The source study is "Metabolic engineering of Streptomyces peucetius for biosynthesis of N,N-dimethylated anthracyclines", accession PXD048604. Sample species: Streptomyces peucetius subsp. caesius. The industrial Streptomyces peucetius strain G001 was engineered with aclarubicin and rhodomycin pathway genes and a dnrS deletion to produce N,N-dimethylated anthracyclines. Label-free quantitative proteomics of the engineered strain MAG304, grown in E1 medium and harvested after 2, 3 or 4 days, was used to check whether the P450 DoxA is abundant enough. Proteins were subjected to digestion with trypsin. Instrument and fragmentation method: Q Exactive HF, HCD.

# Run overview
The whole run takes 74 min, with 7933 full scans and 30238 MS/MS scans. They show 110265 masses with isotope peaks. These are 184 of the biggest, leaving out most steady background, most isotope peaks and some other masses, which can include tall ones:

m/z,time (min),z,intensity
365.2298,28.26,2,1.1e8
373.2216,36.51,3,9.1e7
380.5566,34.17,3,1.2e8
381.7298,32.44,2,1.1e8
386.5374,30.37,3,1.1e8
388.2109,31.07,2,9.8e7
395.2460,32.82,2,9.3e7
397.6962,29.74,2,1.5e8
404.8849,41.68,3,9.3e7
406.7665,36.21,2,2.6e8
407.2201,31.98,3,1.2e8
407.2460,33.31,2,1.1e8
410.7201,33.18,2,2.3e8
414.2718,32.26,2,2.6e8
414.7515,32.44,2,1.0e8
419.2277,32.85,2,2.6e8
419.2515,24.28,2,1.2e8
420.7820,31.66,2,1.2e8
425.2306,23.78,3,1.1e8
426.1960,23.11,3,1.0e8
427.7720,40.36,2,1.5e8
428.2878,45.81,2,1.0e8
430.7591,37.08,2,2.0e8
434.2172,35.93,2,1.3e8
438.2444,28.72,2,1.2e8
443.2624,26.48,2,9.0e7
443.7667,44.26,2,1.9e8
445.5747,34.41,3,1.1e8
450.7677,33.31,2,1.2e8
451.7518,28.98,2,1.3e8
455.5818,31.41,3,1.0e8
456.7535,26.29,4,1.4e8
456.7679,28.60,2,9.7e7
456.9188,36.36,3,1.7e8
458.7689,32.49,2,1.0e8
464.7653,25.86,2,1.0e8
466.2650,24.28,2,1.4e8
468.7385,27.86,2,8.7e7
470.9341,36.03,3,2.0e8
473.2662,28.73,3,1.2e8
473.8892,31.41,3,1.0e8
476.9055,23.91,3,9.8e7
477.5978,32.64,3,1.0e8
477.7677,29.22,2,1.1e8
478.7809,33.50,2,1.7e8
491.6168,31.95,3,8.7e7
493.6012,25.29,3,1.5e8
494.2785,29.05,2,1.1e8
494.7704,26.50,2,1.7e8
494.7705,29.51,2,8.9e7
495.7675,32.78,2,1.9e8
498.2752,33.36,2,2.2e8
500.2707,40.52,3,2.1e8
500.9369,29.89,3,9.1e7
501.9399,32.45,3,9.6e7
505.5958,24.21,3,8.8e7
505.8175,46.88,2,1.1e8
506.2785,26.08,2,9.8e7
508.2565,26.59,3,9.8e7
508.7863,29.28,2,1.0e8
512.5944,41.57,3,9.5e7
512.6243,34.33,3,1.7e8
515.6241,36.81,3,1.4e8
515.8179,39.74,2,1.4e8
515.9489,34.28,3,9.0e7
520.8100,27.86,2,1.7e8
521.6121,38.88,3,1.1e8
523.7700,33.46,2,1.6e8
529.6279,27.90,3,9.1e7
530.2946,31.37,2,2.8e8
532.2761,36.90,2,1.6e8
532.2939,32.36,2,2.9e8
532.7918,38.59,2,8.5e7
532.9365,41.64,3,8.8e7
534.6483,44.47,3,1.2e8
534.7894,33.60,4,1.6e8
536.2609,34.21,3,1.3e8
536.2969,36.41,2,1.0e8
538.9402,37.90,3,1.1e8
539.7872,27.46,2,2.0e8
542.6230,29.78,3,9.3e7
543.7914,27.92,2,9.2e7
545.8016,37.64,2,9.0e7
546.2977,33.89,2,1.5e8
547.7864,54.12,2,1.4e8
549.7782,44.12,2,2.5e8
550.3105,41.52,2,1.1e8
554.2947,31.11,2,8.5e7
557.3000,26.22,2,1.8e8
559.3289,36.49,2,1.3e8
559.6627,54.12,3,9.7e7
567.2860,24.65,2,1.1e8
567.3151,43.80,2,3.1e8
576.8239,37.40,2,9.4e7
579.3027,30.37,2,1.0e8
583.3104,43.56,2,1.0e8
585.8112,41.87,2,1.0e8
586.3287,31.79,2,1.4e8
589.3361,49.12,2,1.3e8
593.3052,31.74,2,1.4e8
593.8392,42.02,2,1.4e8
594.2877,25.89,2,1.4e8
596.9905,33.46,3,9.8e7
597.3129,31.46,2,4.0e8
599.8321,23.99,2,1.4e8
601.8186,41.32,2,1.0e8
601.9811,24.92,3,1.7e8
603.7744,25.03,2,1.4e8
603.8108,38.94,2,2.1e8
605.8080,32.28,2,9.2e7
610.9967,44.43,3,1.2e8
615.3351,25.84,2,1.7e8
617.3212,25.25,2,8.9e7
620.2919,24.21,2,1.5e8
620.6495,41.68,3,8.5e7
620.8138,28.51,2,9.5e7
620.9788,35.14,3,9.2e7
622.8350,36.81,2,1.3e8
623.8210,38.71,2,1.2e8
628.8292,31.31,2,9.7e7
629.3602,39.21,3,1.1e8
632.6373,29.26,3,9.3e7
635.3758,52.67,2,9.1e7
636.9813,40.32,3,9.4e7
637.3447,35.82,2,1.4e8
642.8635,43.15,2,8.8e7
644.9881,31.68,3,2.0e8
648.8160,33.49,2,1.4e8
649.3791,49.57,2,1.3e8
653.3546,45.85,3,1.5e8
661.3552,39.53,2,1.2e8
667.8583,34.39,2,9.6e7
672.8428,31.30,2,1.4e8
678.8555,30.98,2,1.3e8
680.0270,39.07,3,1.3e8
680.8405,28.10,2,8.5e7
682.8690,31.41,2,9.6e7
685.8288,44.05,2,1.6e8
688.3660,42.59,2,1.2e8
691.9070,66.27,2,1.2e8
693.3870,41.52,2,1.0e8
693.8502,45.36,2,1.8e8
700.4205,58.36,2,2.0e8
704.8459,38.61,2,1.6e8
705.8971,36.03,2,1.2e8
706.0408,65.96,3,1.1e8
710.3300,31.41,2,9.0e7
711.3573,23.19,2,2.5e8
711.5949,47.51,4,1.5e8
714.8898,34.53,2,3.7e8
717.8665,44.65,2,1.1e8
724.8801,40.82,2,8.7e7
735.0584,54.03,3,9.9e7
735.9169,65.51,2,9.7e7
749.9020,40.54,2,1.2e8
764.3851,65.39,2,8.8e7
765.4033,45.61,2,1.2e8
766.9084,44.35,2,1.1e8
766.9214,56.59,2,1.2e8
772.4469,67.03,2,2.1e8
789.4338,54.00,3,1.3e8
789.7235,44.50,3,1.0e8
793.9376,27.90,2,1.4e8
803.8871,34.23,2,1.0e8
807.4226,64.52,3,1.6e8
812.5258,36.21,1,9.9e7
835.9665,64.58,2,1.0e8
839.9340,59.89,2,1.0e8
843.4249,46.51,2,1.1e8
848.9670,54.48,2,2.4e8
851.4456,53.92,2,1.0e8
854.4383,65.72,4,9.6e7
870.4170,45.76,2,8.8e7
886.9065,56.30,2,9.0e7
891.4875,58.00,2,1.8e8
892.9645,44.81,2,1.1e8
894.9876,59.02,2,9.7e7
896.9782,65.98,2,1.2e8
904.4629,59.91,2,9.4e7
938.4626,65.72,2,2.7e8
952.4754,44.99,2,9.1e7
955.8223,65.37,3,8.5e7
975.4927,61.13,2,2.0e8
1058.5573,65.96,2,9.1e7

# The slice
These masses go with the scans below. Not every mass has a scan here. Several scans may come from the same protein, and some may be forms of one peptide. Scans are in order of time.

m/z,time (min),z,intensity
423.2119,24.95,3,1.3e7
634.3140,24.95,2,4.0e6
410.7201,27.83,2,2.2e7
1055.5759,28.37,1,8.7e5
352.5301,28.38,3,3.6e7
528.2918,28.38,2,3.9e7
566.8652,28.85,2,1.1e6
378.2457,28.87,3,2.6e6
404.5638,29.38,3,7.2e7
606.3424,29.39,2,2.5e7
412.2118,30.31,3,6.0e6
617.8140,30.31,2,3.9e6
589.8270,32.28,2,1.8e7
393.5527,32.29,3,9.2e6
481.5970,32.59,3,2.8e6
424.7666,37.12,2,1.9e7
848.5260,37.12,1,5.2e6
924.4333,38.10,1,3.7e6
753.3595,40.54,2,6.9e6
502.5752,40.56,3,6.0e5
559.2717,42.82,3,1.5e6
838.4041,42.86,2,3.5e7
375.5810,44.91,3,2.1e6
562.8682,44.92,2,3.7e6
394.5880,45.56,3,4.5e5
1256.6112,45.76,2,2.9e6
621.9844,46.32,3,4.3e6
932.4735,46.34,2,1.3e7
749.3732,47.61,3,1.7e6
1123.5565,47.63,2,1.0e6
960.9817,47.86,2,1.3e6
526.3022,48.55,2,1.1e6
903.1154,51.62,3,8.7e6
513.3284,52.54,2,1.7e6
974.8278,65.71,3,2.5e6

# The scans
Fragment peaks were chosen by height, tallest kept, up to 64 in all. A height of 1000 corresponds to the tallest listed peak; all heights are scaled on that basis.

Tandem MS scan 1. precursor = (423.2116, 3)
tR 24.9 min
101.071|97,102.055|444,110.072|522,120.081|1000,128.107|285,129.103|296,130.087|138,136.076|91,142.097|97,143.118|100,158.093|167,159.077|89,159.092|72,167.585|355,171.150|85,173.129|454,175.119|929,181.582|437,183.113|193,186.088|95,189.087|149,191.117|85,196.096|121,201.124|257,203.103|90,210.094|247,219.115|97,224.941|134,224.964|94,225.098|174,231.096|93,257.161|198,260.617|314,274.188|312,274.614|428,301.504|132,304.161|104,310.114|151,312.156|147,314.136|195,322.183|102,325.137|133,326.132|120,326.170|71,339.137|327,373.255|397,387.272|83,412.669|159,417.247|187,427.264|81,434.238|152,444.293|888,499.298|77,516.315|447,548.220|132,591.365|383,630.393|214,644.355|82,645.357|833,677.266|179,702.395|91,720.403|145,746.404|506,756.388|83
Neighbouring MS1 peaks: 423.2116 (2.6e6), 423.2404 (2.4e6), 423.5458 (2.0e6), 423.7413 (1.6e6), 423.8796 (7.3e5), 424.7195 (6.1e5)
Assignments: y1+ = 175.119; y2+ = 274.188; y3+ = 373.255; y4+ = 444.293; y5+ = 591.365; y6+ = 720.403; b2+ = 225.098; b3++ = 181.582; b4++ = 210.094; b5+ = 548.220; b5++ = 274.614; b6+ = 677.266; b6++ = 339.137; b7++ = 412.669; y1-NH3+ = 158.093; y2-NH3+ = 257.161; y4-NH3+ = 427.264; y6-H2O+ = 702.395; int. FA-CO = 191.117; int. FA = 219.115; imm(E) = 102.055; imm(H) = 110.072; imm(F) = 120.081
Possible identities:
#1 HSHGEEFAVVR - confident, 99%
Further peaks fit a co-eluting peptide: VTEVLER/2 at m/z 423.24, with b2+ = 201.124; y2+ = 304.161; y3+ = 417.247; y4+ = 516.315; y5+ = 645.357; y6+ = 746.404

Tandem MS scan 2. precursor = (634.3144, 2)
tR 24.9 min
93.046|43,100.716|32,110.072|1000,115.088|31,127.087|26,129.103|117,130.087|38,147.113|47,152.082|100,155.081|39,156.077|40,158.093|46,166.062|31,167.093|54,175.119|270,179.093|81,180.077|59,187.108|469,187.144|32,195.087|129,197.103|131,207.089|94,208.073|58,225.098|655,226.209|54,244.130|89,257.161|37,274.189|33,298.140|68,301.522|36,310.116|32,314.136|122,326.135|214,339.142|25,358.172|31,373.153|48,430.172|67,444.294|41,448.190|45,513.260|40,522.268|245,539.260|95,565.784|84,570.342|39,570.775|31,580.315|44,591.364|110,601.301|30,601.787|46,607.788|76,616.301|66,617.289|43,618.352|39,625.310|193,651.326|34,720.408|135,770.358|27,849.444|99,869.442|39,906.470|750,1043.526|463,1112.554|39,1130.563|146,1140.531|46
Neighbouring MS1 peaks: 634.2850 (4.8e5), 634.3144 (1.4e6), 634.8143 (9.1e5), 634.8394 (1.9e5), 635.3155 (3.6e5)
Same neutral mass as scan 1, at another charge and at about the same time. The peaks in common include scan 1's b2+, y1+, y2+, y4+, y5+ and y6+.
Assignments: y1+ = 175.119; y2+ = 274.189; y4+ = 444.294; y5+ = 591.364; y6+ = 720.408; y7+ = 849.444; y8+ = 906.470; y9+ = 1043.526; y9++ = 522.268; y10+ = 1130.563; y10++ = 565.784; b2+ = 225.098; b8++ = 448.190; y1-NH3+ = 158.093; y2-NH3+ = 257.161; y9-H2O++ = 513.260; y10-H2O+ = 1112.554; b2-H2O+ = 207.089; a2+ = 197.103; p-H2O++ = 625.310; int. HG-CO = 167.093; int. HG = 195.087; imm(H) = 110.072
Possible identities:
#1 HSHGEEFAVVR - confident, 99%

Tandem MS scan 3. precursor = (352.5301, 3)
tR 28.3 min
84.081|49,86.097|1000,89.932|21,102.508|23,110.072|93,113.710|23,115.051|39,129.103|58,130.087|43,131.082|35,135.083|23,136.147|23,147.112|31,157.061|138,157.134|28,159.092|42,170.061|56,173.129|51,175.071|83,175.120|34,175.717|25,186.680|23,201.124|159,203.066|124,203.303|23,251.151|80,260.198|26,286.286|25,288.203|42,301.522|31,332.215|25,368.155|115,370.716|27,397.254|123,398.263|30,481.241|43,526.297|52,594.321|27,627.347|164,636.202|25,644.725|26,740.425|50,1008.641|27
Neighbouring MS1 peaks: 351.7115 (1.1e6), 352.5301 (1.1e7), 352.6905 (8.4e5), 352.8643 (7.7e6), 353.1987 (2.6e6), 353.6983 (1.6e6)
Assignments: y1+ = 147.112; y2+ = 260.198; y3+ = 397.254; y4+ = 526.297; y5+ = 627.347; y6+ = 740.425; y6++ = 370.716; b2+ = 201.124; y1-H2O+ = 129.103; y1-NH3+ = 130.087; a2+ = 173.129; int. SD-CO = 175.071; int. SD = 203.066; int. HL = 251.151; int. TEH = 368.155; int. LTEH = 481.241; imm(K-NH3) = 84.081; imm(L/I) = 86.097; imm(H) = 110.072
Possible identities:
#1 ISDLTEHLK - confident, 99%
From: Small ribosomal subunit protein uS15 (rpsO, A0ABY6ICN3)

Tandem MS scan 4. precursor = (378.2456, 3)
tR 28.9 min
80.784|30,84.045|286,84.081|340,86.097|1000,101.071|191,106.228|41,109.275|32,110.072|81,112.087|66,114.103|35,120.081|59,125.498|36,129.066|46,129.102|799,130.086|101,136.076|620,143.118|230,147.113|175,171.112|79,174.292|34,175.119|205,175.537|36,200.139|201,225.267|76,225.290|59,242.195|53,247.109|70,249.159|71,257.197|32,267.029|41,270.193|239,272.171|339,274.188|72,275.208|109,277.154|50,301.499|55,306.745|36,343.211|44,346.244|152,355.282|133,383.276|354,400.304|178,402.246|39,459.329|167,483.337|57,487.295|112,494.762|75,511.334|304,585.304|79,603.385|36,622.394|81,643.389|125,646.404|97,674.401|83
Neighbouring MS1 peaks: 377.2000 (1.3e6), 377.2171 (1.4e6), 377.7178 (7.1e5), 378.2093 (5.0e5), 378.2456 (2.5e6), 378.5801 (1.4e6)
Assignments: y1+ = 147.113; y2+ = 275.208; y3+ = 346.244; y4+ = 459.329; y5+ = 622.394; b2+ = 270.193; b3+ = 383.276; b4+ = 511.334; b5+ = 674.401; y1-H2O+ = 129.102; y1-NH3+ = 130.086; y2-H2O+ = 257.197; a2+ = 242.195; a3+ = 355.282; a4+ = 483.337; a5+ = 646.404; int. AK = 200.139; int. YL-CO = 249.159; int. YL = 277.154; imm(Q-NH3) = 84.045; imm(K-NH3) = 84.081; imm(L/I) = 86.097; imm(Q) = 101.071; imm(R-NH3) = 112.087; imm(Y) = 136.076
Possible identities:
#1 RLLQYLAKK - confident, 99%
From: Small ribosomal subunit protein uS15 (rpsO, A0ABY6ICN3)

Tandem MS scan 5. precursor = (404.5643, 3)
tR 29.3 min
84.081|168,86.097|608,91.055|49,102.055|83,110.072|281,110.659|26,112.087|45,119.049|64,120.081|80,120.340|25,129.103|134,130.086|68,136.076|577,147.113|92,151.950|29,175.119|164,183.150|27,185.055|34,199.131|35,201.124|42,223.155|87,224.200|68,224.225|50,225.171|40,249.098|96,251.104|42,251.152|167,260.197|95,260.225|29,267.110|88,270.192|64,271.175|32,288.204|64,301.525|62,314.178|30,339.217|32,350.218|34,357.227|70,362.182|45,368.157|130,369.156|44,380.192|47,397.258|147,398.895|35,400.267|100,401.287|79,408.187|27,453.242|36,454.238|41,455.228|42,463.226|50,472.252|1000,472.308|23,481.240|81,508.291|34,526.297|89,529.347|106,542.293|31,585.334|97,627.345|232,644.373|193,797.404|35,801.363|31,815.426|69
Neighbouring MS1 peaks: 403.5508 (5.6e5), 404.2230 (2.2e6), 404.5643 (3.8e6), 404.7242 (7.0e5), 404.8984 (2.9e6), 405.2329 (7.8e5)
Relative to scan 3, the neutral mass is about 156.10 Da heavier. Shared peaks include scan 3's y1+, y2+, y3+, y4+ and y5+. Shifted by that mass: that scan's b2+ to 357.227 (b3+ here).
Assignments: y1+ = 147.113; y2+ = 260.197; y3+ = 397.258; y3++ = 199.131; y4+ = 526.297; y5+ = 627.345; y5++ = 314.178; b2+ = 270.192; b3+ = 357.227; b4+ = 472.252; b5+ = 585.334; b7+ = 815.426; y1-H2O+ = 129.103; y1-NH3+ = 130.086; y4-H2O+ = 508.291; b3-H2O+ = 339.217; b4-H2O+ = 454.238; b4-NH3+ = 455.228; int. IS = 201.124; int. HL-CO = 223.155; int. EH-H2O = 249.098; int. HL = 251.152; int. EH = 267.110; int. EHL-H2O = 362.182; int. TEH = 368.157; int. EHL = 380.192; int. LTEH = 481.240; imm(K-NH3) = 84.081; imm(L/I) = 86.097; imm(E) = 102.055; imm(H) = 110.072; imm(R-NH3) = 112.087
Possible identities:
#1 RISDLTEHLK - confident, 99%
From: Small ribosomal subunit protein uS15 (rpsO, A0ABY6ICN3)

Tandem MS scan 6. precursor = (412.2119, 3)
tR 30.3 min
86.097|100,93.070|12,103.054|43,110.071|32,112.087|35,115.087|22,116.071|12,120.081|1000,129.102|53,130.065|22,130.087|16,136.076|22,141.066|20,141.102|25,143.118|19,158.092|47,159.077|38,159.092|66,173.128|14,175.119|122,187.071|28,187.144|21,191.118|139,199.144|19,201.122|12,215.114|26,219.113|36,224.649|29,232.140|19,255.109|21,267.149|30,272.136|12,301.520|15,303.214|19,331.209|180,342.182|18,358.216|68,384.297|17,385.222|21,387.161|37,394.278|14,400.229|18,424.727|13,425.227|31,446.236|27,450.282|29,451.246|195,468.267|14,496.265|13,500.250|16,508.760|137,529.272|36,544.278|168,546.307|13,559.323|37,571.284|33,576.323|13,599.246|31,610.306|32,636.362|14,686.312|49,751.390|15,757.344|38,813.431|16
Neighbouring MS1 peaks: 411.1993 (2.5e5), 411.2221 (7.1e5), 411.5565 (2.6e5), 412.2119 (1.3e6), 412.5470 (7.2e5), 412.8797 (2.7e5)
Assignments: y1+ = 175.119; y2+ = 232.140; y3+ = 331.209; y4+ = 446.236; y5+ = 559.323; y6++ = 358.216; y8++ = 451.246; y9++ = 508.760; y10++ = 544.278; b2+ = 219.113; y1-NH3+ = 158.092; y2-NH3+ = 215.114; y9-NH3++ = 500.250; a2+ = 191.118; int. AD-CO = 159.077; int. AD = 187.071; int. DR = 272.136; int. DRL = 385.222; imm(L/I) = 86.097; imm(R-NH3) = 112.087; imm(F) = 120.081
Possible identities:
#1 FADADRLDVGR - confident, 99%

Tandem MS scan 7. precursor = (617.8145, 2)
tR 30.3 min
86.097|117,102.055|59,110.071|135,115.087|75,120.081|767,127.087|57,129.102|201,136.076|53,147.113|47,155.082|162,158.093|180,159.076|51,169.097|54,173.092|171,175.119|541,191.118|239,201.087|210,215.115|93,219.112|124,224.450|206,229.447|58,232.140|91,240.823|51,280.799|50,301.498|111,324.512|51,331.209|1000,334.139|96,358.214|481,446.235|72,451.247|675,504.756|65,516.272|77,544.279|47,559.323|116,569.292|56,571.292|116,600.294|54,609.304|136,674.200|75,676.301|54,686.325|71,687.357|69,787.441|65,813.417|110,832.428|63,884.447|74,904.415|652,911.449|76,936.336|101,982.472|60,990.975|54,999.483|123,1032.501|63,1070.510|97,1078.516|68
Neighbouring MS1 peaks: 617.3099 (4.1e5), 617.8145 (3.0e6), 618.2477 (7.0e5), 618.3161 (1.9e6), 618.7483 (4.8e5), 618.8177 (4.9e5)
The same neutral mass as scan 6, at another charge and at about the same time. Recurring here: that scan's y1+, y2+, y3+, y4+, y5+, y6++, y8++ and y10++.
Assignments: y1+ = 175.119; y2+ = 232.140; y3+ = 331.209; y4+ = 446.235; y5+ = 559.323; y6++ = 358.214; y8++ = 451.247; y10++ = 544.279; b2+ = 219.112; b3+ = 334.139; b6+ = 676.301; b8+ = 904.415; y1-NH3+ = 158.093; y2-NH3+ = 215.115; y7-NH3+ = 813.417; y9-NH3+ = 999.483; y10-NH3+ = 1070.510; a2+ = 191.118; p-NH3++ = 609.304; imm(L/I) = 86.097; imm(F) = 120.081
Possible identities:
#1 FADADRLDVGR - confident, 99%

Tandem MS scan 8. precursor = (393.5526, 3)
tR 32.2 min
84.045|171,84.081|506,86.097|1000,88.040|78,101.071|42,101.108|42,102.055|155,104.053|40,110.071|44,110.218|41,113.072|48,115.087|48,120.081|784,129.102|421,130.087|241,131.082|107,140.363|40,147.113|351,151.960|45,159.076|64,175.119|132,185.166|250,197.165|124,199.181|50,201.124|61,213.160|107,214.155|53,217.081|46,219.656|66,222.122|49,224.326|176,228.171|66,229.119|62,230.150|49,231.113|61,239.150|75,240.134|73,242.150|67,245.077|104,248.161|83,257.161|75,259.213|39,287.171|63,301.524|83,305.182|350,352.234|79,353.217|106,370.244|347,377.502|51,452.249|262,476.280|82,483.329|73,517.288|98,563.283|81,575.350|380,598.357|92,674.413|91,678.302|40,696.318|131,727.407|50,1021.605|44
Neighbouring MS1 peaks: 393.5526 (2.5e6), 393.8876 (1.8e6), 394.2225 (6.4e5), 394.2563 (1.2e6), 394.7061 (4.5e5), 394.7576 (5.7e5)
Assignments: y1+ = 147.113; y2+ = 248.161; y3+ = 305.182; y4+ = 452.249; y6+ = 696.318; b2+ = 257.161; b3+ = 370.244; b4+ = 483.329; b5+ = 598.357; b6+ = 727.407; y1-H2O+ = 129.102; y1-NH3+ = 130.087; y2-H2O+ = 230.150; y3-H2O+ = 287.171; y5-H2O+ = 563.283; y6-H2O+ = 678.302; b2-H2O+ = 239.150; b2-NH3+ = 240.134; b2-H2O++ = 120.081; b3-H2O+ = 352.234; b3-NH3+ = 353.217; a1+ = 101.108; int. GT-CO = 131.082; int. GT = 159.076; int. ID-CO = 201.124; int. QI-CO = 214.155; int. DE-CO = 217.081; int. ID = 229.119; int. QI = 242.150; int. DE = 245.077; imm(E-H2O) = 84.045; imm(K-NH3) = 84.081; imm(L/I) = 86.097; imm(D) = 88.040; imm(Q) = 101.071; imm(E) = 102.055
Possible identities:
#1 KQIIDEFGTK - confident, 99%
From: Small ribosomal subunit protein uS15 (rpsO, A0ABY6ICN3)

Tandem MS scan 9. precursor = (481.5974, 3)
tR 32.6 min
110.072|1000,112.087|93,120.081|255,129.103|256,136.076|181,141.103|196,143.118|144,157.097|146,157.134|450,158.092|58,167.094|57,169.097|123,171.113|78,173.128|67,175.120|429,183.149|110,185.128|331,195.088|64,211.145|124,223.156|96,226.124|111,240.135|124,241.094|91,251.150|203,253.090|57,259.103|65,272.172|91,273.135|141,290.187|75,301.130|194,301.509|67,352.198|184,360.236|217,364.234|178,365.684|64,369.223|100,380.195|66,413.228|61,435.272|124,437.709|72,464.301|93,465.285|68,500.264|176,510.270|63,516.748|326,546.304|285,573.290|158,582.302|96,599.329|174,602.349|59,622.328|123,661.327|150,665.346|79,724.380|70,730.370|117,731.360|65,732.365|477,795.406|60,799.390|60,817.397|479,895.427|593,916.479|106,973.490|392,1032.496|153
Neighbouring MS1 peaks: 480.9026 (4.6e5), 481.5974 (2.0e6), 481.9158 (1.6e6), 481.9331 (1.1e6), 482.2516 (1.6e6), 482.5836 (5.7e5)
Assignments: none made
Possible identities: not identified
Some peaks fit a peptide that may have been co-isolated: VGGGSLGVSMVSHTR/3 at m/z 481.92, with b2+ = 157.097; y1+ = 175.120; y3+ = 413.228; y5+ = 599.329; y6+ = 730.370; y7+ = 817.397; y9+ = 973.490

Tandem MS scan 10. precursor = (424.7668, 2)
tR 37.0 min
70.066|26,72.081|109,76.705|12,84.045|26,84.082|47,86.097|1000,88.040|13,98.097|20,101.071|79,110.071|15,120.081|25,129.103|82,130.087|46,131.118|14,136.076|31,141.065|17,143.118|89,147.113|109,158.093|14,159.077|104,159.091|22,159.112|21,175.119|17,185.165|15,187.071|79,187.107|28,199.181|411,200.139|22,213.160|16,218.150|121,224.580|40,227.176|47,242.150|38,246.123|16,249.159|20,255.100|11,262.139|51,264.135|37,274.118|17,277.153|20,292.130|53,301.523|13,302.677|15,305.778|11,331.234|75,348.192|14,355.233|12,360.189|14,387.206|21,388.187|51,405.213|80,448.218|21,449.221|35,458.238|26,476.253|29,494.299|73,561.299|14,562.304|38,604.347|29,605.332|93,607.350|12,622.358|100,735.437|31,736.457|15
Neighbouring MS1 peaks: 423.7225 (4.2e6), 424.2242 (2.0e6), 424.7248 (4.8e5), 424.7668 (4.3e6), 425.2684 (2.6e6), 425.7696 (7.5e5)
Assignments: y1+ = 147.113; y2+ = 218.150; y3+ = 331.234; y4+ = 494.299; y5+ = 622.358; y6+ = 735.437; b2+ = 227.176; b3+ = 355.233; y1-H2O+ = 129.103; y1-NH3+ = 130.087; y2-H2O+ = 200.139; y5-NH3+ = 605.332; a2+ = 199.181; int. LQ = 242.150; int. YL-CO = 249.159; int. QY-CO = 264.135; int. YL = 277.153; int. QY = 292.130; int. YLA = 348.192; int. LQY = 405.213; int. QYLA = 476.253; imm(Q-NH3) = 84.045; imm(K-NH3) = 84.082; imm(L/I) = 86.097; imm(Q) = 101.071; imm(Y) = 136.076
Possible identities:
#1 LLQYLAK - confident, 99%
From: Small ribosomal subunit protein uS15 (rpsO, A0ABY6ICN3)

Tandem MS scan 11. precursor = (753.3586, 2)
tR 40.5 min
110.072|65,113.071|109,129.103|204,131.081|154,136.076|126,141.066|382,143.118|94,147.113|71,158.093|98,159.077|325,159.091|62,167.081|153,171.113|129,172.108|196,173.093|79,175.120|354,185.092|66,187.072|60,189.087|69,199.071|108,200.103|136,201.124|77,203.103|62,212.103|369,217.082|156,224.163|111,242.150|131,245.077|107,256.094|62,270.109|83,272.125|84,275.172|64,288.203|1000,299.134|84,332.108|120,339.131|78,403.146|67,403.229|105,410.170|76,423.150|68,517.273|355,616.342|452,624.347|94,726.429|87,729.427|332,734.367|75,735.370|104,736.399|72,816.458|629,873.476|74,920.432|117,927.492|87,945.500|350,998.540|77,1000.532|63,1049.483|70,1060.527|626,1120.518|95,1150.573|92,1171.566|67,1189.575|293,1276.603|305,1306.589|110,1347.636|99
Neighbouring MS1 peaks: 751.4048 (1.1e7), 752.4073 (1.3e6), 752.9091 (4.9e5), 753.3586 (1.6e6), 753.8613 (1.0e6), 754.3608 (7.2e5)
Assignments: y1+ = 175.120; y2+ = 288.203; y3+ = 403.229; y4+ = 517.273; y5+ = 616.342; y6+ = 729.427; y7+ = 816.458; y8+ = 945.500; y9+ = 1060.527; y10+ = 1189.575; y11+ = 1276.603; y12+ = 1347.636; b2+ = 159.077; y1-NH3+ = 158.093; y8-H2O+ = 927.492; y10-H2O+ = 1171.566; b2-H2O+ = 141.066; b3-H2O+ = 212.103; b4-H2O+ = 299.134; a2+ = 131.081; int. TA = 173.093; int. SE-CO = 189.087; int. SE-H2O = 199.071; int. SL = 201.124; int. SE = 217.082; int. ED = 245.077; int. SED = 332.108; int. ASED = 403.146
Possible identities:
#1 GTASEDESLVNDLR - confident, 99%

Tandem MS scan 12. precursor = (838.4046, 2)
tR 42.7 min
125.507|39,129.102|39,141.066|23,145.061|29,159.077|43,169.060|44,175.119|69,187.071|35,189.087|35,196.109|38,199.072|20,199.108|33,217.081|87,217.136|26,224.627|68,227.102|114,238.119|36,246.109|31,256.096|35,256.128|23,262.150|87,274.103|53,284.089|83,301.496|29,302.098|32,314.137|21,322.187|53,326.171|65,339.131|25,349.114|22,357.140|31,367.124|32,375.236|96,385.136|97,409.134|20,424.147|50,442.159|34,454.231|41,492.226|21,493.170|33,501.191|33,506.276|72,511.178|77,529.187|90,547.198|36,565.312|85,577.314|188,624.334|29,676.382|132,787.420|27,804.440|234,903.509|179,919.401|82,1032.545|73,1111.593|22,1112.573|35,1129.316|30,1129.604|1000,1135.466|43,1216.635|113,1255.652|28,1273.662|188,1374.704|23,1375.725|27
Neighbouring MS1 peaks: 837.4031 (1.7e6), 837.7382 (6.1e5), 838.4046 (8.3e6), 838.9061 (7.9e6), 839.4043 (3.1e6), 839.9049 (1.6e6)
Assignments: y1+ = 175.119; y2+ = 262.150; y3+ = 375.236; y4+ = 506.276; y5+ = 577.314; y6+ = 676.382; y7+ = 804.440; y8+ = 903.509; y9+ = 1032.545; y10+ = 1129.604; y11+ = 1216.635; y12+ = 1273.662; y13+ = 1374.704; b2+ = 187.071; b3+ = 302.098; b6+ = 547.198; y7-NH3+ = 787.420; y10-H2O+ = 1111.593; y10-NH3+ = 1112.573; y12-H2O+ = 1255.652; b2-H2O+ = 169.060; b3-H2O+ = 284.089; b4-H2O+ = 385.136; b5-H2O+ = 442.159; b6-H2O+ = 529.187; a2+ = 159.077; a3+ = 274.103; int. GS = 145.061; int. DT-CO = 189.087; int. DT-H2O = 199.072; int. PE-CO = 199.108; int. DT = 217.081; int. PE = 227.102; int. TGS = 246.109; int. SPE = 314.137; int. PEV = 326.171; int. PEVQ = 454.231; int. PEVQVA = 624.334
Possible identities:
#1 EGDTGSPEVQVAMLSR - confident, 99%
From: Small ribosomal subunit protein uS15 (rpsO, A0ABY6ICN3)

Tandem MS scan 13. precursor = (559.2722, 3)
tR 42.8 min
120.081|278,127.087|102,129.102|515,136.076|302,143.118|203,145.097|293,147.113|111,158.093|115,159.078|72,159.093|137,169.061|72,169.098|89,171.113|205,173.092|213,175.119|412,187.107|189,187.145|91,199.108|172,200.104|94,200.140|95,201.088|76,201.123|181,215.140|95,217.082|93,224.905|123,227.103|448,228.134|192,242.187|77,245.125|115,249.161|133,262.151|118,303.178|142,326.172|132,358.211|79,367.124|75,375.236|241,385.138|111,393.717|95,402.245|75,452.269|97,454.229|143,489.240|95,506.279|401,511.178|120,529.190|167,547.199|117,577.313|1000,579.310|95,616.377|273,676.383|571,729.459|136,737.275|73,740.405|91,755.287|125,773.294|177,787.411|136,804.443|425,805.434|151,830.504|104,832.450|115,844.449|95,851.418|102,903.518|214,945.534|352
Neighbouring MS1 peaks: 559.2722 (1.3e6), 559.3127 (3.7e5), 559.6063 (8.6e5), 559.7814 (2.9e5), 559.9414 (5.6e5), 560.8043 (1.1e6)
Same neutral mass as scan 12, in a different charge state and at about the same time. Recurring here: scan 12's y1+, y2+, y3+, y4+, y5+, y6+, y7+ and y8+.
Assignments: y1+ = 175.119; y2+ = 262.151; y3+ = 375.236; y4+ = 506.279; y5+ = 577.313; y6+ = 676.383; y7+ = 804.443; y8+ = 903.518; b6+ = 547.199; b8+ = 773.294; y1-NH3+ = 158.093; y2-NH3+ = 245.125; y3-NH3+ = 358.211; y7-NH3+ = 787.411; y7-H2O++ = 393.717; b2-H2O+ = 169.061; b4-H2O+ = 385.138; b6-H2O+ = 529.190; b8-H2O+ = 755.287; a2+ = 159.078; int. VA-CO = 143.118; int. VA = 171.113; int. PE-CO = 199.108; int. VQ-CO = 200.140; int. LS = 201.123; int. DT = 217.082; int. PE = 227.103; int. VQ = 228.134; int. PEV = 326.172; int. PEVQ = 454.229
Possible identities:
#1 EGDTGSPEVQVAMLSR - confident, 99%
From: Small ribosomal subunit protein uS15 (rpsO, A0ABY6ICN3)

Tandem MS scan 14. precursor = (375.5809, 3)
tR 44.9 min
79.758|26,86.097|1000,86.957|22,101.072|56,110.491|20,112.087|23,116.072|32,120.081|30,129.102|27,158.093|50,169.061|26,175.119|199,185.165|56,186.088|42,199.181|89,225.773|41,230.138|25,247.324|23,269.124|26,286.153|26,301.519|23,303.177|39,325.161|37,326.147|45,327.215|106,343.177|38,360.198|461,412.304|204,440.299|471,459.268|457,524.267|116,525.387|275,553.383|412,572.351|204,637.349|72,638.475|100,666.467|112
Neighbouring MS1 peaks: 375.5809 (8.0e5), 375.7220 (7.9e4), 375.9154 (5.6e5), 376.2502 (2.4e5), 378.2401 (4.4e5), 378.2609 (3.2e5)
Assignments: y1+ = 175.119; y2+ = 303.177; y3+ = 360.198; y4+ = 459.268; y4++ = 230.138; y5+ = 572.351; b3+ = 327.215; b4+ = 440.299; b5+ = 553.383; b6+ = 666.467; y1-NH3+ = 158.093; y2-NH3+ = 286.153; y3-NH3+ = 343.177; a4+ = 412.304; a5+ = 525.387; a6+ = 638.475; int. GQ = 186.088; imm(L/I) = 86.097; imm(Q) = 101.072; imm(R-NH3) = 112.087
Possible identities:
#1 RGLLILVGQR - confident, 99%
From: Small ribosomal subunit protein uS15 (rpsO, A0ABY6ICN3)

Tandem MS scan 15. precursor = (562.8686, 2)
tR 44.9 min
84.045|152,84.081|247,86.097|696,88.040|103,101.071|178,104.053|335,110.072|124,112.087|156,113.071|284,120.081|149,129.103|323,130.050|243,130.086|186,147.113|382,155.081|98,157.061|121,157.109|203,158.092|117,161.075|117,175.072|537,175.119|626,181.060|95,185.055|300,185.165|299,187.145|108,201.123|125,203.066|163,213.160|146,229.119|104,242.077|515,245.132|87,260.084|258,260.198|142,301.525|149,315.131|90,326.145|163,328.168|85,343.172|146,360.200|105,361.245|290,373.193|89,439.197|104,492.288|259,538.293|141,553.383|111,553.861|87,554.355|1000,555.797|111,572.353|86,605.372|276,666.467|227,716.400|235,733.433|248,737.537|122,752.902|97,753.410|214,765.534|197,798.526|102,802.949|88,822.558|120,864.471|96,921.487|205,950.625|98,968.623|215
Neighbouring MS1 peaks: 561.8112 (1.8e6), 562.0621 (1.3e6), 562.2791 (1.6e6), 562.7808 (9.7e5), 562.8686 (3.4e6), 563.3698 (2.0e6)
Same neutral mass as scan 14, at another charge and at about the same time. Shared peaks include scan 14's b5+, b6+, y1+, y3+ and y5+.
Assignments: y1+ = 175.119; y3+ = 360.200; y5+ = 572.353; y7+ = 798.526; y9+ = 968.623; b5+ = 553.383; b6+ = 666.467; b7+ = 765.534; b8+ = 822.558; b9+ = 950.625; y1-H2O+ = 157.109; y1-NH3+ = 158.092; y3-NH3+ = 343.172; a7+ = 737.537; p-H2O++ = 553.861; p-NH3++ = 554.355; imm(Q-NH3) = 84.045; imm(L/I) = 86.097; imm(Q) = 101.071; imm(R-NH3) = 112.087
Possible identities:
#1 RGLLILVGQR - confident, 99%
From: Small ribosomal subunit protein uS15 (rpsO, A0ABY6ICN3)

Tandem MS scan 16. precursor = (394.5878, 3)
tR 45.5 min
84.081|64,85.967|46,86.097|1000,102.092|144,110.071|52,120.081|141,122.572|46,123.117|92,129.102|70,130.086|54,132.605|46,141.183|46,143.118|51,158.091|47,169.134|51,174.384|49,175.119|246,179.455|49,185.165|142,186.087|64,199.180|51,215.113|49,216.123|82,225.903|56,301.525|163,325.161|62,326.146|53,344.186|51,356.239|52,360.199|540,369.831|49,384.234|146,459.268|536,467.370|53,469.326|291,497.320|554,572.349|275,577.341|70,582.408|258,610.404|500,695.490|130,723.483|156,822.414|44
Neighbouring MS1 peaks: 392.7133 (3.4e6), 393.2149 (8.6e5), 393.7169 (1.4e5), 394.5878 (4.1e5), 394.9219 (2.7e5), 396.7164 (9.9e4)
Relative to scan 15, this peptide measures about 57.02 Da heavier. Shared peaks include that scan's y1+, y3+ and y5+. Shifted by that mass: that scan's b5+ to 610.404, b6+ to 723.483.
Assignments: y1+ = 175.119; y3+ = 360.199; y4+ = 459.268; y5+ = 572.349; b3+ = 384.234; b4+ = 497.320; b5+ = 610.404; b6+ = 723.483; y1-NH3+ = 158.091; a3+ = 356.239; a4+ = 469.326; a5+ = 582.408; a6+ = 695.490; int. GQ = 186.087; imm(L/I) = 86.097
Possible identities:
#1 [Carbamidomethyl]-RGLLILVGQR - tentative, 60%
#2 something else - tentative, 40%
From: Small ribosomal subunit protein uS15 (rpsO, A0ABY6ICN3), if the peptide is right

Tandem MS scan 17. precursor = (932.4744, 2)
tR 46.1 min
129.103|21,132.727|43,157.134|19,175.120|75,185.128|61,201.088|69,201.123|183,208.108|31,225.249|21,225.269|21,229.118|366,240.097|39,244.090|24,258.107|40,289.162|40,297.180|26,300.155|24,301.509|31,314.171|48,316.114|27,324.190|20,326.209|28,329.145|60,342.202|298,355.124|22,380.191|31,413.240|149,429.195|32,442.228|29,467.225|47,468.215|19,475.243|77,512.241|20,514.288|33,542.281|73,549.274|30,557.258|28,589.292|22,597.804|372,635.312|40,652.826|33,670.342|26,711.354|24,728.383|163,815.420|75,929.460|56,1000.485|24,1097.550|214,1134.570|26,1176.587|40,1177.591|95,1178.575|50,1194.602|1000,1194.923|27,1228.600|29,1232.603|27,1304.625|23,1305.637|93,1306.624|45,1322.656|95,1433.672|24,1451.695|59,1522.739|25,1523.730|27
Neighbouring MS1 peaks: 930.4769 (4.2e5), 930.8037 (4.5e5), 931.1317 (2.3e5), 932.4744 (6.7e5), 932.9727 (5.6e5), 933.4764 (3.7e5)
Assignments: y1+ = 175.120; y2+ = 289.162; y3+ = 475.243; y6+ = 728.383; y7+ = 815.420; y8+ = 929.460; y10+ = 1097.550; y10++ = 549.274; y11+ = 1194.602; y11++ = 597.804; y12+ = 1322.656; y13+ = 1451.695; y14+ = 1522.739; b2+ = 229.118; b3+ = 342.202; b4+ = 413.240; b5+ = 542.281; b6+ = 670.342; y6-NH3+ = 711.354; y11-H2O+ = 1176.587; y11-NH3++ = 589.292; y12-NH3+ = 1305.637; y12-H2O++ = 652.826; b3-H2O+ = 324.190; a2+ = 201.123; a5+ = 514.288; int. LA-CO = 157.134; int. LA = 185.128; int. AE = 201.088; int. EQ-H2O = 240.097; int. EQ = 258.107; int. LAE = 314.171; int. AEQ = 329.145; int. PPAN = 380.191; int. LAEQ = 442.228; int. PPANS = 467.225; y14+ isotope = 1523.730
Possible identities:
#1 DLLAEQPPANSPGVWNR - confident, 99%

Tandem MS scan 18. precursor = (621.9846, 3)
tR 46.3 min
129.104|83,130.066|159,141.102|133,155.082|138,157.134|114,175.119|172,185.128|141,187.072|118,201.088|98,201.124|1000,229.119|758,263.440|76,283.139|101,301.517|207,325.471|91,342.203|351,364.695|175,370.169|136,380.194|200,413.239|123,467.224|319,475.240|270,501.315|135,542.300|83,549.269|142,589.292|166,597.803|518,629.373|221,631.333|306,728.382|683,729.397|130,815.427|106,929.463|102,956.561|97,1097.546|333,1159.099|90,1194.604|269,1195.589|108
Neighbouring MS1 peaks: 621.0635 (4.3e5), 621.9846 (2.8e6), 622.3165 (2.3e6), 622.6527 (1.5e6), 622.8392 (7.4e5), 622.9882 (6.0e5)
The same neutral mass as scan 17, at another charge and at about the same time. The peaks in common include that scan's y1+, y3+, y6+, y7+, y8+, y10+, y11+ and y11++.
Assignments: y1+ = 175.119; y3+ = 475.240; y5+ = 631.333; y6+ = 728.382; y6++ = 364.695; y7+ = 815.427; y8+ = 929.463; y10+ = 1097.546; y11+ = 1194.604; y11++ = 597.803; b2+ = 229.119; b3+ = 342.203; b4+ = 413.239; y11-NH3++ = 589.292; a2+ = 201.124; int. PG = 155.082; int. LA-CO = 157.134; int. LA = 185.128; int. AE = 201.088; int. PAN = 283.139; int. PANS = 370.169; int. PPAN = 380.194; int. PPANS = 467.224
Possible identities:
#1 DLLAEQPPANSPGVWNR - confident, 99%

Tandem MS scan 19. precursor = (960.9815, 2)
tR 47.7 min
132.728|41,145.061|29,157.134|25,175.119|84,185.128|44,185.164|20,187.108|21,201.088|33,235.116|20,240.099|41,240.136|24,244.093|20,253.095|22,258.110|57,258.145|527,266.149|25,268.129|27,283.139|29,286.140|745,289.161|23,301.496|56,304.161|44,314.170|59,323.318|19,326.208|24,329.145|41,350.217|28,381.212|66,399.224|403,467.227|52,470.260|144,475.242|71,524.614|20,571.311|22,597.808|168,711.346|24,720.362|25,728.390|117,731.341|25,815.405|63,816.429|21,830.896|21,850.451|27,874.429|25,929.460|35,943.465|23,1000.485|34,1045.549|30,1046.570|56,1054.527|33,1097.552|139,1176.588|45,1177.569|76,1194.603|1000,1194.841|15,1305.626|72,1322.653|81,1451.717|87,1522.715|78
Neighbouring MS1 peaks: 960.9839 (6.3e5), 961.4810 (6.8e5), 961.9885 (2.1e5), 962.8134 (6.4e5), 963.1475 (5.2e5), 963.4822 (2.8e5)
Relative to scan 17, the neutral mass is about 57.01 Da heavier. Recurring here: that scan's y7+, y8+, y10+, y11+, y11++, y12+, y13+ and y14+. Shifted by that mass: that scan's b2+ to 286.140, b3+ to 399.224, b4+ to 470.260.
Assignments: y1+ = 175.119; y2+ = 289.161; y3+ = 475.242; y6+ = 728.390; y7+ = 815.405; y8+ = 929.460; y9+ = 1000.485; y10+ = 1097.552; y11+ = 1194.603; y11++ = 597.808; y12+ = 1322.653; y13+ = 1451.717; y14+ = 1522.715; b2+ = 286.140; b3+ = 399.224; b4+ = 470.260; y6-NH3+ = 711.346; y11-H2O+ = 1176.588; y11-NH3+ = 1177.569; y12-NH3+ = 1305.626; b2-H2O+ = 268.129; b3-H2O+ = 381.212; a1+ = 145.061; a2+ = 258.145; int. LA-CO = 157.134; int. LA = 185.128; int. AE = 201.088; int. EQ-H2O = 240.099; int. EQ = 258.110; int. PPA = 266.149; int. PAN = 283.139; int. LAE = 314.170; int. AEQ = 329.145; int. PPANS = 467.227
Possible identities:
#1 [Carbamidomethyl]-DLLAEQPPANSPGVWNR - leaning, 70%
#2 something else - doubtful, 30%

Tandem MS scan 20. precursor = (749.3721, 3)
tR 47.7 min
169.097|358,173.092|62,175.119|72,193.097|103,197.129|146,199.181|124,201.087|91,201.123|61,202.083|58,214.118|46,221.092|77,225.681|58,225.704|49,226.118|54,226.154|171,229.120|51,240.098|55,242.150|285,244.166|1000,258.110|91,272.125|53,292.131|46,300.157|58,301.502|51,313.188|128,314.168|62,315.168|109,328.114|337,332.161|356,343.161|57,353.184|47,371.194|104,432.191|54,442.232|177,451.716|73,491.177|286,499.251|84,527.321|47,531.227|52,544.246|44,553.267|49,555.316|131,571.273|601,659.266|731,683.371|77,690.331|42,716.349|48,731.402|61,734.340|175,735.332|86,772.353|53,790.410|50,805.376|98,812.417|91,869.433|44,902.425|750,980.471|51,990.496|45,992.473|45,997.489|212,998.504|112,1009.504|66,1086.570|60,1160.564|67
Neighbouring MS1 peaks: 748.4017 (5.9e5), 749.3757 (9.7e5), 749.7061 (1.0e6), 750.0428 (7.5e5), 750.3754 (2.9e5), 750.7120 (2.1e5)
Assignments: y2+ = 244.166; y5+ = 571.273; y6+ = 734.340; y7+ = 805.376; y8+ = 902.425; y8++ = 451.716; b3+ = 242.150; b4+ = 313.188; b5+ = 442.232; b6+ = 555.316; b7+ = 683.371; b8+ = 812.417; b10+ = 997.489; b11+ = 1160.564; y2-H2O+ = 226.154; y5-H2O+ = 553.267; y9-H2O++ = 499.251; b10-NH3+ = 980.471; a6+ = 527.321; int. PA = 169.097; int. AE-CO = 173.092; int. GY-CO = 193.097; int. AE = 201.087; int. GY = 221.092; int. QE-H2O = 240.098; int. QE = 258.110; int. GYA = 292.131; int. VAE = 300.157; int. PDD = 328.114; int. PAY = 332.161; int. ELQ-H2O = 353.184; int. ELQ = 371.194; int. YPDD = 491.177; int. PAYPDD = 659.266
Possible identities:
#1 AAVAELQEQGYALPAYPDDPK - confident, 99%

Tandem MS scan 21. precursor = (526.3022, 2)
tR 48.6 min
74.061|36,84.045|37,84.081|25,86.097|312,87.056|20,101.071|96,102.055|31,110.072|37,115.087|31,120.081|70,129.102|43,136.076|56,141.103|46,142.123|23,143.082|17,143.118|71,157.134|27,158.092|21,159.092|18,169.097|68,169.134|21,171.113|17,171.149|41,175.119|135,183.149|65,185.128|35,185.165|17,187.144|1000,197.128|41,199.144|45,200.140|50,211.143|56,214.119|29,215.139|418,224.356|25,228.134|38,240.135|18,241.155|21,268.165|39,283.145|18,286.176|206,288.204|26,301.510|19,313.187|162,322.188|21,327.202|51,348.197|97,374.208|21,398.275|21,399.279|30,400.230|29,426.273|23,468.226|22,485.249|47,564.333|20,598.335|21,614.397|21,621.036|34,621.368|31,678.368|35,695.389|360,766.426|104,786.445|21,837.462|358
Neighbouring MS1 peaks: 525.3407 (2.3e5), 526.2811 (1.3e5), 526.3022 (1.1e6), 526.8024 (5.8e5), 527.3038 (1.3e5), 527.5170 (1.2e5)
Assignments: y1+ = 175.119; y2+ = 322.188; y3+ = 485.249; y4+ = 598.335; y5+ = 695.389; y5++ = 348.197; y6+ = 766.426; y7+ = 837.462; b2+ = 215.139; b3+ = 286.176; y1-NH3+ = 158.092; y3-NH3+ = 468.226; y5-NH3+ = 678.368; b2-H2O+ = 197.128; b3-H2O+ = 268.165; a1+ = 74.061; a2+ = 187.144; int. AA-CO = 115.087; int. AP-CO = 141.103; int. AA = 143.082; int. LA-CO = 157.134; int. AP = 169.097; int. PI-CO = 183.149; int. LA = 185.128; int. PI = 211.143; int. AAP = 240.135; int. PIY = 374.208; imm(L/I) = 86.097; imm(F) = 120.081; imm(Y) = 136.076
Possible identities:
#1 TLAAPIYFR - confident, 99%

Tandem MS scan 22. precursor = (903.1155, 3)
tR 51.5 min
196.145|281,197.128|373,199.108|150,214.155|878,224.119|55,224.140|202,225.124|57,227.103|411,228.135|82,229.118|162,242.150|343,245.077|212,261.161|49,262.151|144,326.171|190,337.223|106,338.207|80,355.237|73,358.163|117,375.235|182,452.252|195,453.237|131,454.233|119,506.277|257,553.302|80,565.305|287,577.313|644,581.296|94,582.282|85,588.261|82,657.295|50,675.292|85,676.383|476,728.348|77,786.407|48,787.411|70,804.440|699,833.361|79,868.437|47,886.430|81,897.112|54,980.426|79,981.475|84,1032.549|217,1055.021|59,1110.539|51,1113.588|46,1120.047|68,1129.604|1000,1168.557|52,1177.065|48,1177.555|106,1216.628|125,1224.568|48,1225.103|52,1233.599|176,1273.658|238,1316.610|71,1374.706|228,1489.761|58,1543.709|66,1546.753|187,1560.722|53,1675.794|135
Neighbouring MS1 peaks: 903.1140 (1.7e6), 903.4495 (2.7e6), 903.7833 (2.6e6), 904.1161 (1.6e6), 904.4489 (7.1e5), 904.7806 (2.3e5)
Against scan 13, this peptide measures about 1031.53 Da heavier. Recurring here: scan 13's y2+, y3+, y4+, y5+, y6+ and y7+.
Assignments: y2+ = 262.151; y3+ = 375.235; y4+ = 506.277; y5+ = 577.313; y6+ = 676.383; y7+ = 804.440; y8++ = 452.252; y10+ = 1129.604; y10++ = 565.305; y11+ = 1216.628; y12+ = 1273.658; y13+ = 1374.706; y15+ = 1546.753; y19++ = 981.475; y20++ = 1055.021; y22++ = 1177.065; y23++ = 1233.599; b2+ = 242.150; b3+ = 355.237; b9+ = 1032.549; b10++ = 581.296; b16+ = 1675.794; y7-NH3+ = 787.411; y21-H2O++ = 1110.539; b2-H2O+ = 224.140; b2-NH3+ = 225.124; b3-H2O+ = 337.223; b3-NH3+ = 338.207; b4-NH3+ = 453.237; b5-NH3+ = 582.282; b8-H2O+ = 886.430; b12-NH3+ = 1316.610; b15-H2O+ = 1560.722; a2+ = 214.155; p-H2O+++ = 897.112; int. PE-CO = 199.108; int. PE = 227.103; int. VQ = 228.135; int. ID = 229.118; int. DE = 245.077; int. PEV = 326.171; int. IDE = 358.163; int. PEVQ = 454.233; int. PEVQV = 553.302
Possible identities:
#1 QIIDEFGTKEGDTGSPEVQVAMLSR - confident, 99%
From: Small ribosomal subunit protein uS15 (rpsO, A0ABY6ICN3)

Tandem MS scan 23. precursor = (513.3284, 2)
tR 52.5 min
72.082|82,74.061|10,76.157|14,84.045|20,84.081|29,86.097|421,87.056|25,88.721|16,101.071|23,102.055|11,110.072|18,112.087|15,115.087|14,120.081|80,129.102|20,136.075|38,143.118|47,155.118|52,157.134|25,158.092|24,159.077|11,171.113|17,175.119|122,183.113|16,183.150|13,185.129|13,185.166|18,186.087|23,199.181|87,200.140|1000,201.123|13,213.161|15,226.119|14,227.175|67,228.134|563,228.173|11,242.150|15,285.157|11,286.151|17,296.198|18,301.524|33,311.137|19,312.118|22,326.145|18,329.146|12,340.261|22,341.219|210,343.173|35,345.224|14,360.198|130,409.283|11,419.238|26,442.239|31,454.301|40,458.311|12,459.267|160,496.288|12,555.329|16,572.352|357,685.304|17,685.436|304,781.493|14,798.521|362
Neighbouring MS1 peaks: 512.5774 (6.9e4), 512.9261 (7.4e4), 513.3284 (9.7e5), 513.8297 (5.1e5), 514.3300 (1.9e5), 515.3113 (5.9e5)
Against scan 14, this peptide measures about 99.08 Da lighter. The peaks in common include that scan's y1+, y3+, y4+ and y5+. Moved by the same mass: that scan's b3+ to 228.134 (b2+ here), b4+ to 341.219 (b3+ here), b5+ to 454.301 (b4+ here).
Assignments: y1+ = 175.119; y3+ = 360.198; y4+ = 459.267; y5+ = 572.352; y6+ = 685.436; y7+ = 798.521; b2+ = 228.134; b3+ = 341.219; b4+ = 454.301; y1-NH3+ = 158.092; y2-NH3+ = 286.151; y3-NH3+ = 343.173; y4-NH3+ = 442.239; y5-NH3+ = 555.329; y7-NH3+ = 781.493; a1+ = 87.056; a2+ = 200.140; int. LV-CO = 185.166; int. GQ = 186.087; int. LL-CO = 199.181; int. LV = 213.161; int. LL = 227.175; int. VGQ = 285.157; int. LLI = 340.261; imm(V) = 72.082; imm(Q-NH3) = 84.045; imm(L/I) = 86.097; imm(Q) = 101.071; imm(R-NH3) = 112.087
Possible identities:
#1 [Carbamidomethyl]-GLLILVGQR - leaning, 70%
#2 something else - doubtful, 30%
From: Small ribosomal subunit protein uS15 (rpsO, A0ABY6ICN3), if the peptide is right

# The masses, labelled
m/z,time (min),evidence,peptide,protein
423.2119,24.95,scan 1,HSHGEEFAVVR,-
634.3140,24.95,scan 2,HSHGEEFAVVR,-
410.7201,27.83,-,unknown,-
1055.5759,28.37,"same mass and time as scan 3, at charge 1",ISDLTEHLK,rpsO
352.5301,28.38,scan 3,ISDLTEHLK,rpsO
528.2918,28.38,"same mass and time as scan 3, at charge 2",ISDLTEHLK,rpsO
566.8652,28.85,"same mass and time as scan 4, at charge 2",RLLQYLAKK,rpsO
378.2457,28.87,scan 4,RLLQYLAKK,rpsO
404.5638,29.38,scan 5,RISDLTEHLK,rpsO
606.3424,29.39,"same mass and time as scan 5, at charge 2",RISDLTEHLK,rpsO
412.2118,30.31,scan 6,FADADRLDVGR,-
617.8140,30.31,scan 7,FADADRLDVGR,-
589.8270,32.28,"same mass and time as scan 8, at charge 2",KQIIDEFGTK,rpsO
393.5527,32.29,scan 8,KQIIDEFGTK,rpsO
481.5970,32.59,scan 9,unknown,-
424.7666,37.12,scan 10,LLQYLAK,rpsO
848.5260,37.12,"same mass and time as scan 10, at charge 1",LLQYLAK,rpsO
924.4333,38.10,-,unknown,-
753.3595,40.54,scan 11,GTASEDESLVNDLR,-
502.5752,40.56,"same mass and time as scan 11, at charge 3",GTASEDESLVNDLR,-
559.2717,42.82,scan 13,EGDTGSPEVQVAMLSR,rpsO
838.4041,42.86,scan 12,EGDTGSPEVQVAMLSR,rpsO
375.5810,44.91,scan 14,RGLLILVGQR,rpsO
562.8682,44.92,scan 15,RGLLILVGQR,rpsO
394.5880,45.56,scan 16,[Carbamidomethyl]-RGLLILVGQR (uncertain),"rpsO, if the peptide is right"
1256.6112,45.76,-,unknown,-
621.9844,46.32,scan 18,DLLAEQPPANSPGVWNR,-
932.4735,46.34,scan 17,DLLAEQPPANSPGVWNR,-
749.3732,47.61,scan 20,AAVAELQEQGYALPAYPDDPK,-
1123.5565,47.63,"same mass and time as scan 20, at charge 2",AAVAELQEQGYALPAYPDDPK,-
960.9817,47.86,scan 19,[Carbamidomethyl]-DLLAEQPPANSPGVWNR (uncertain),-
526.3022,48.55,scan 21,TLAAPIYFR,-
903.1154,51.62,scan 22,QIIDEFGTKEGDTGSPEVQVAMLSR,rpsO
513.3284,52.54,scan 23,[Carbamidomethyl]-GLLILVGQR (uncertain),"rpsO, if the peptide is right"
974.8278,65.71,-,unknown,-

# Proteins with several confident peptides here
- Scans 3, 4, 5, 8, 10, 12, 13, 14, 15 and 22: 8 peptides of Small ribosomal subunit protein uS15 (rpsO, A0ABY6ICN3). These scans cover residues 9-44, 54-63 and 65-73 of its 95 residues. Scans 16 and 23 may belong here too.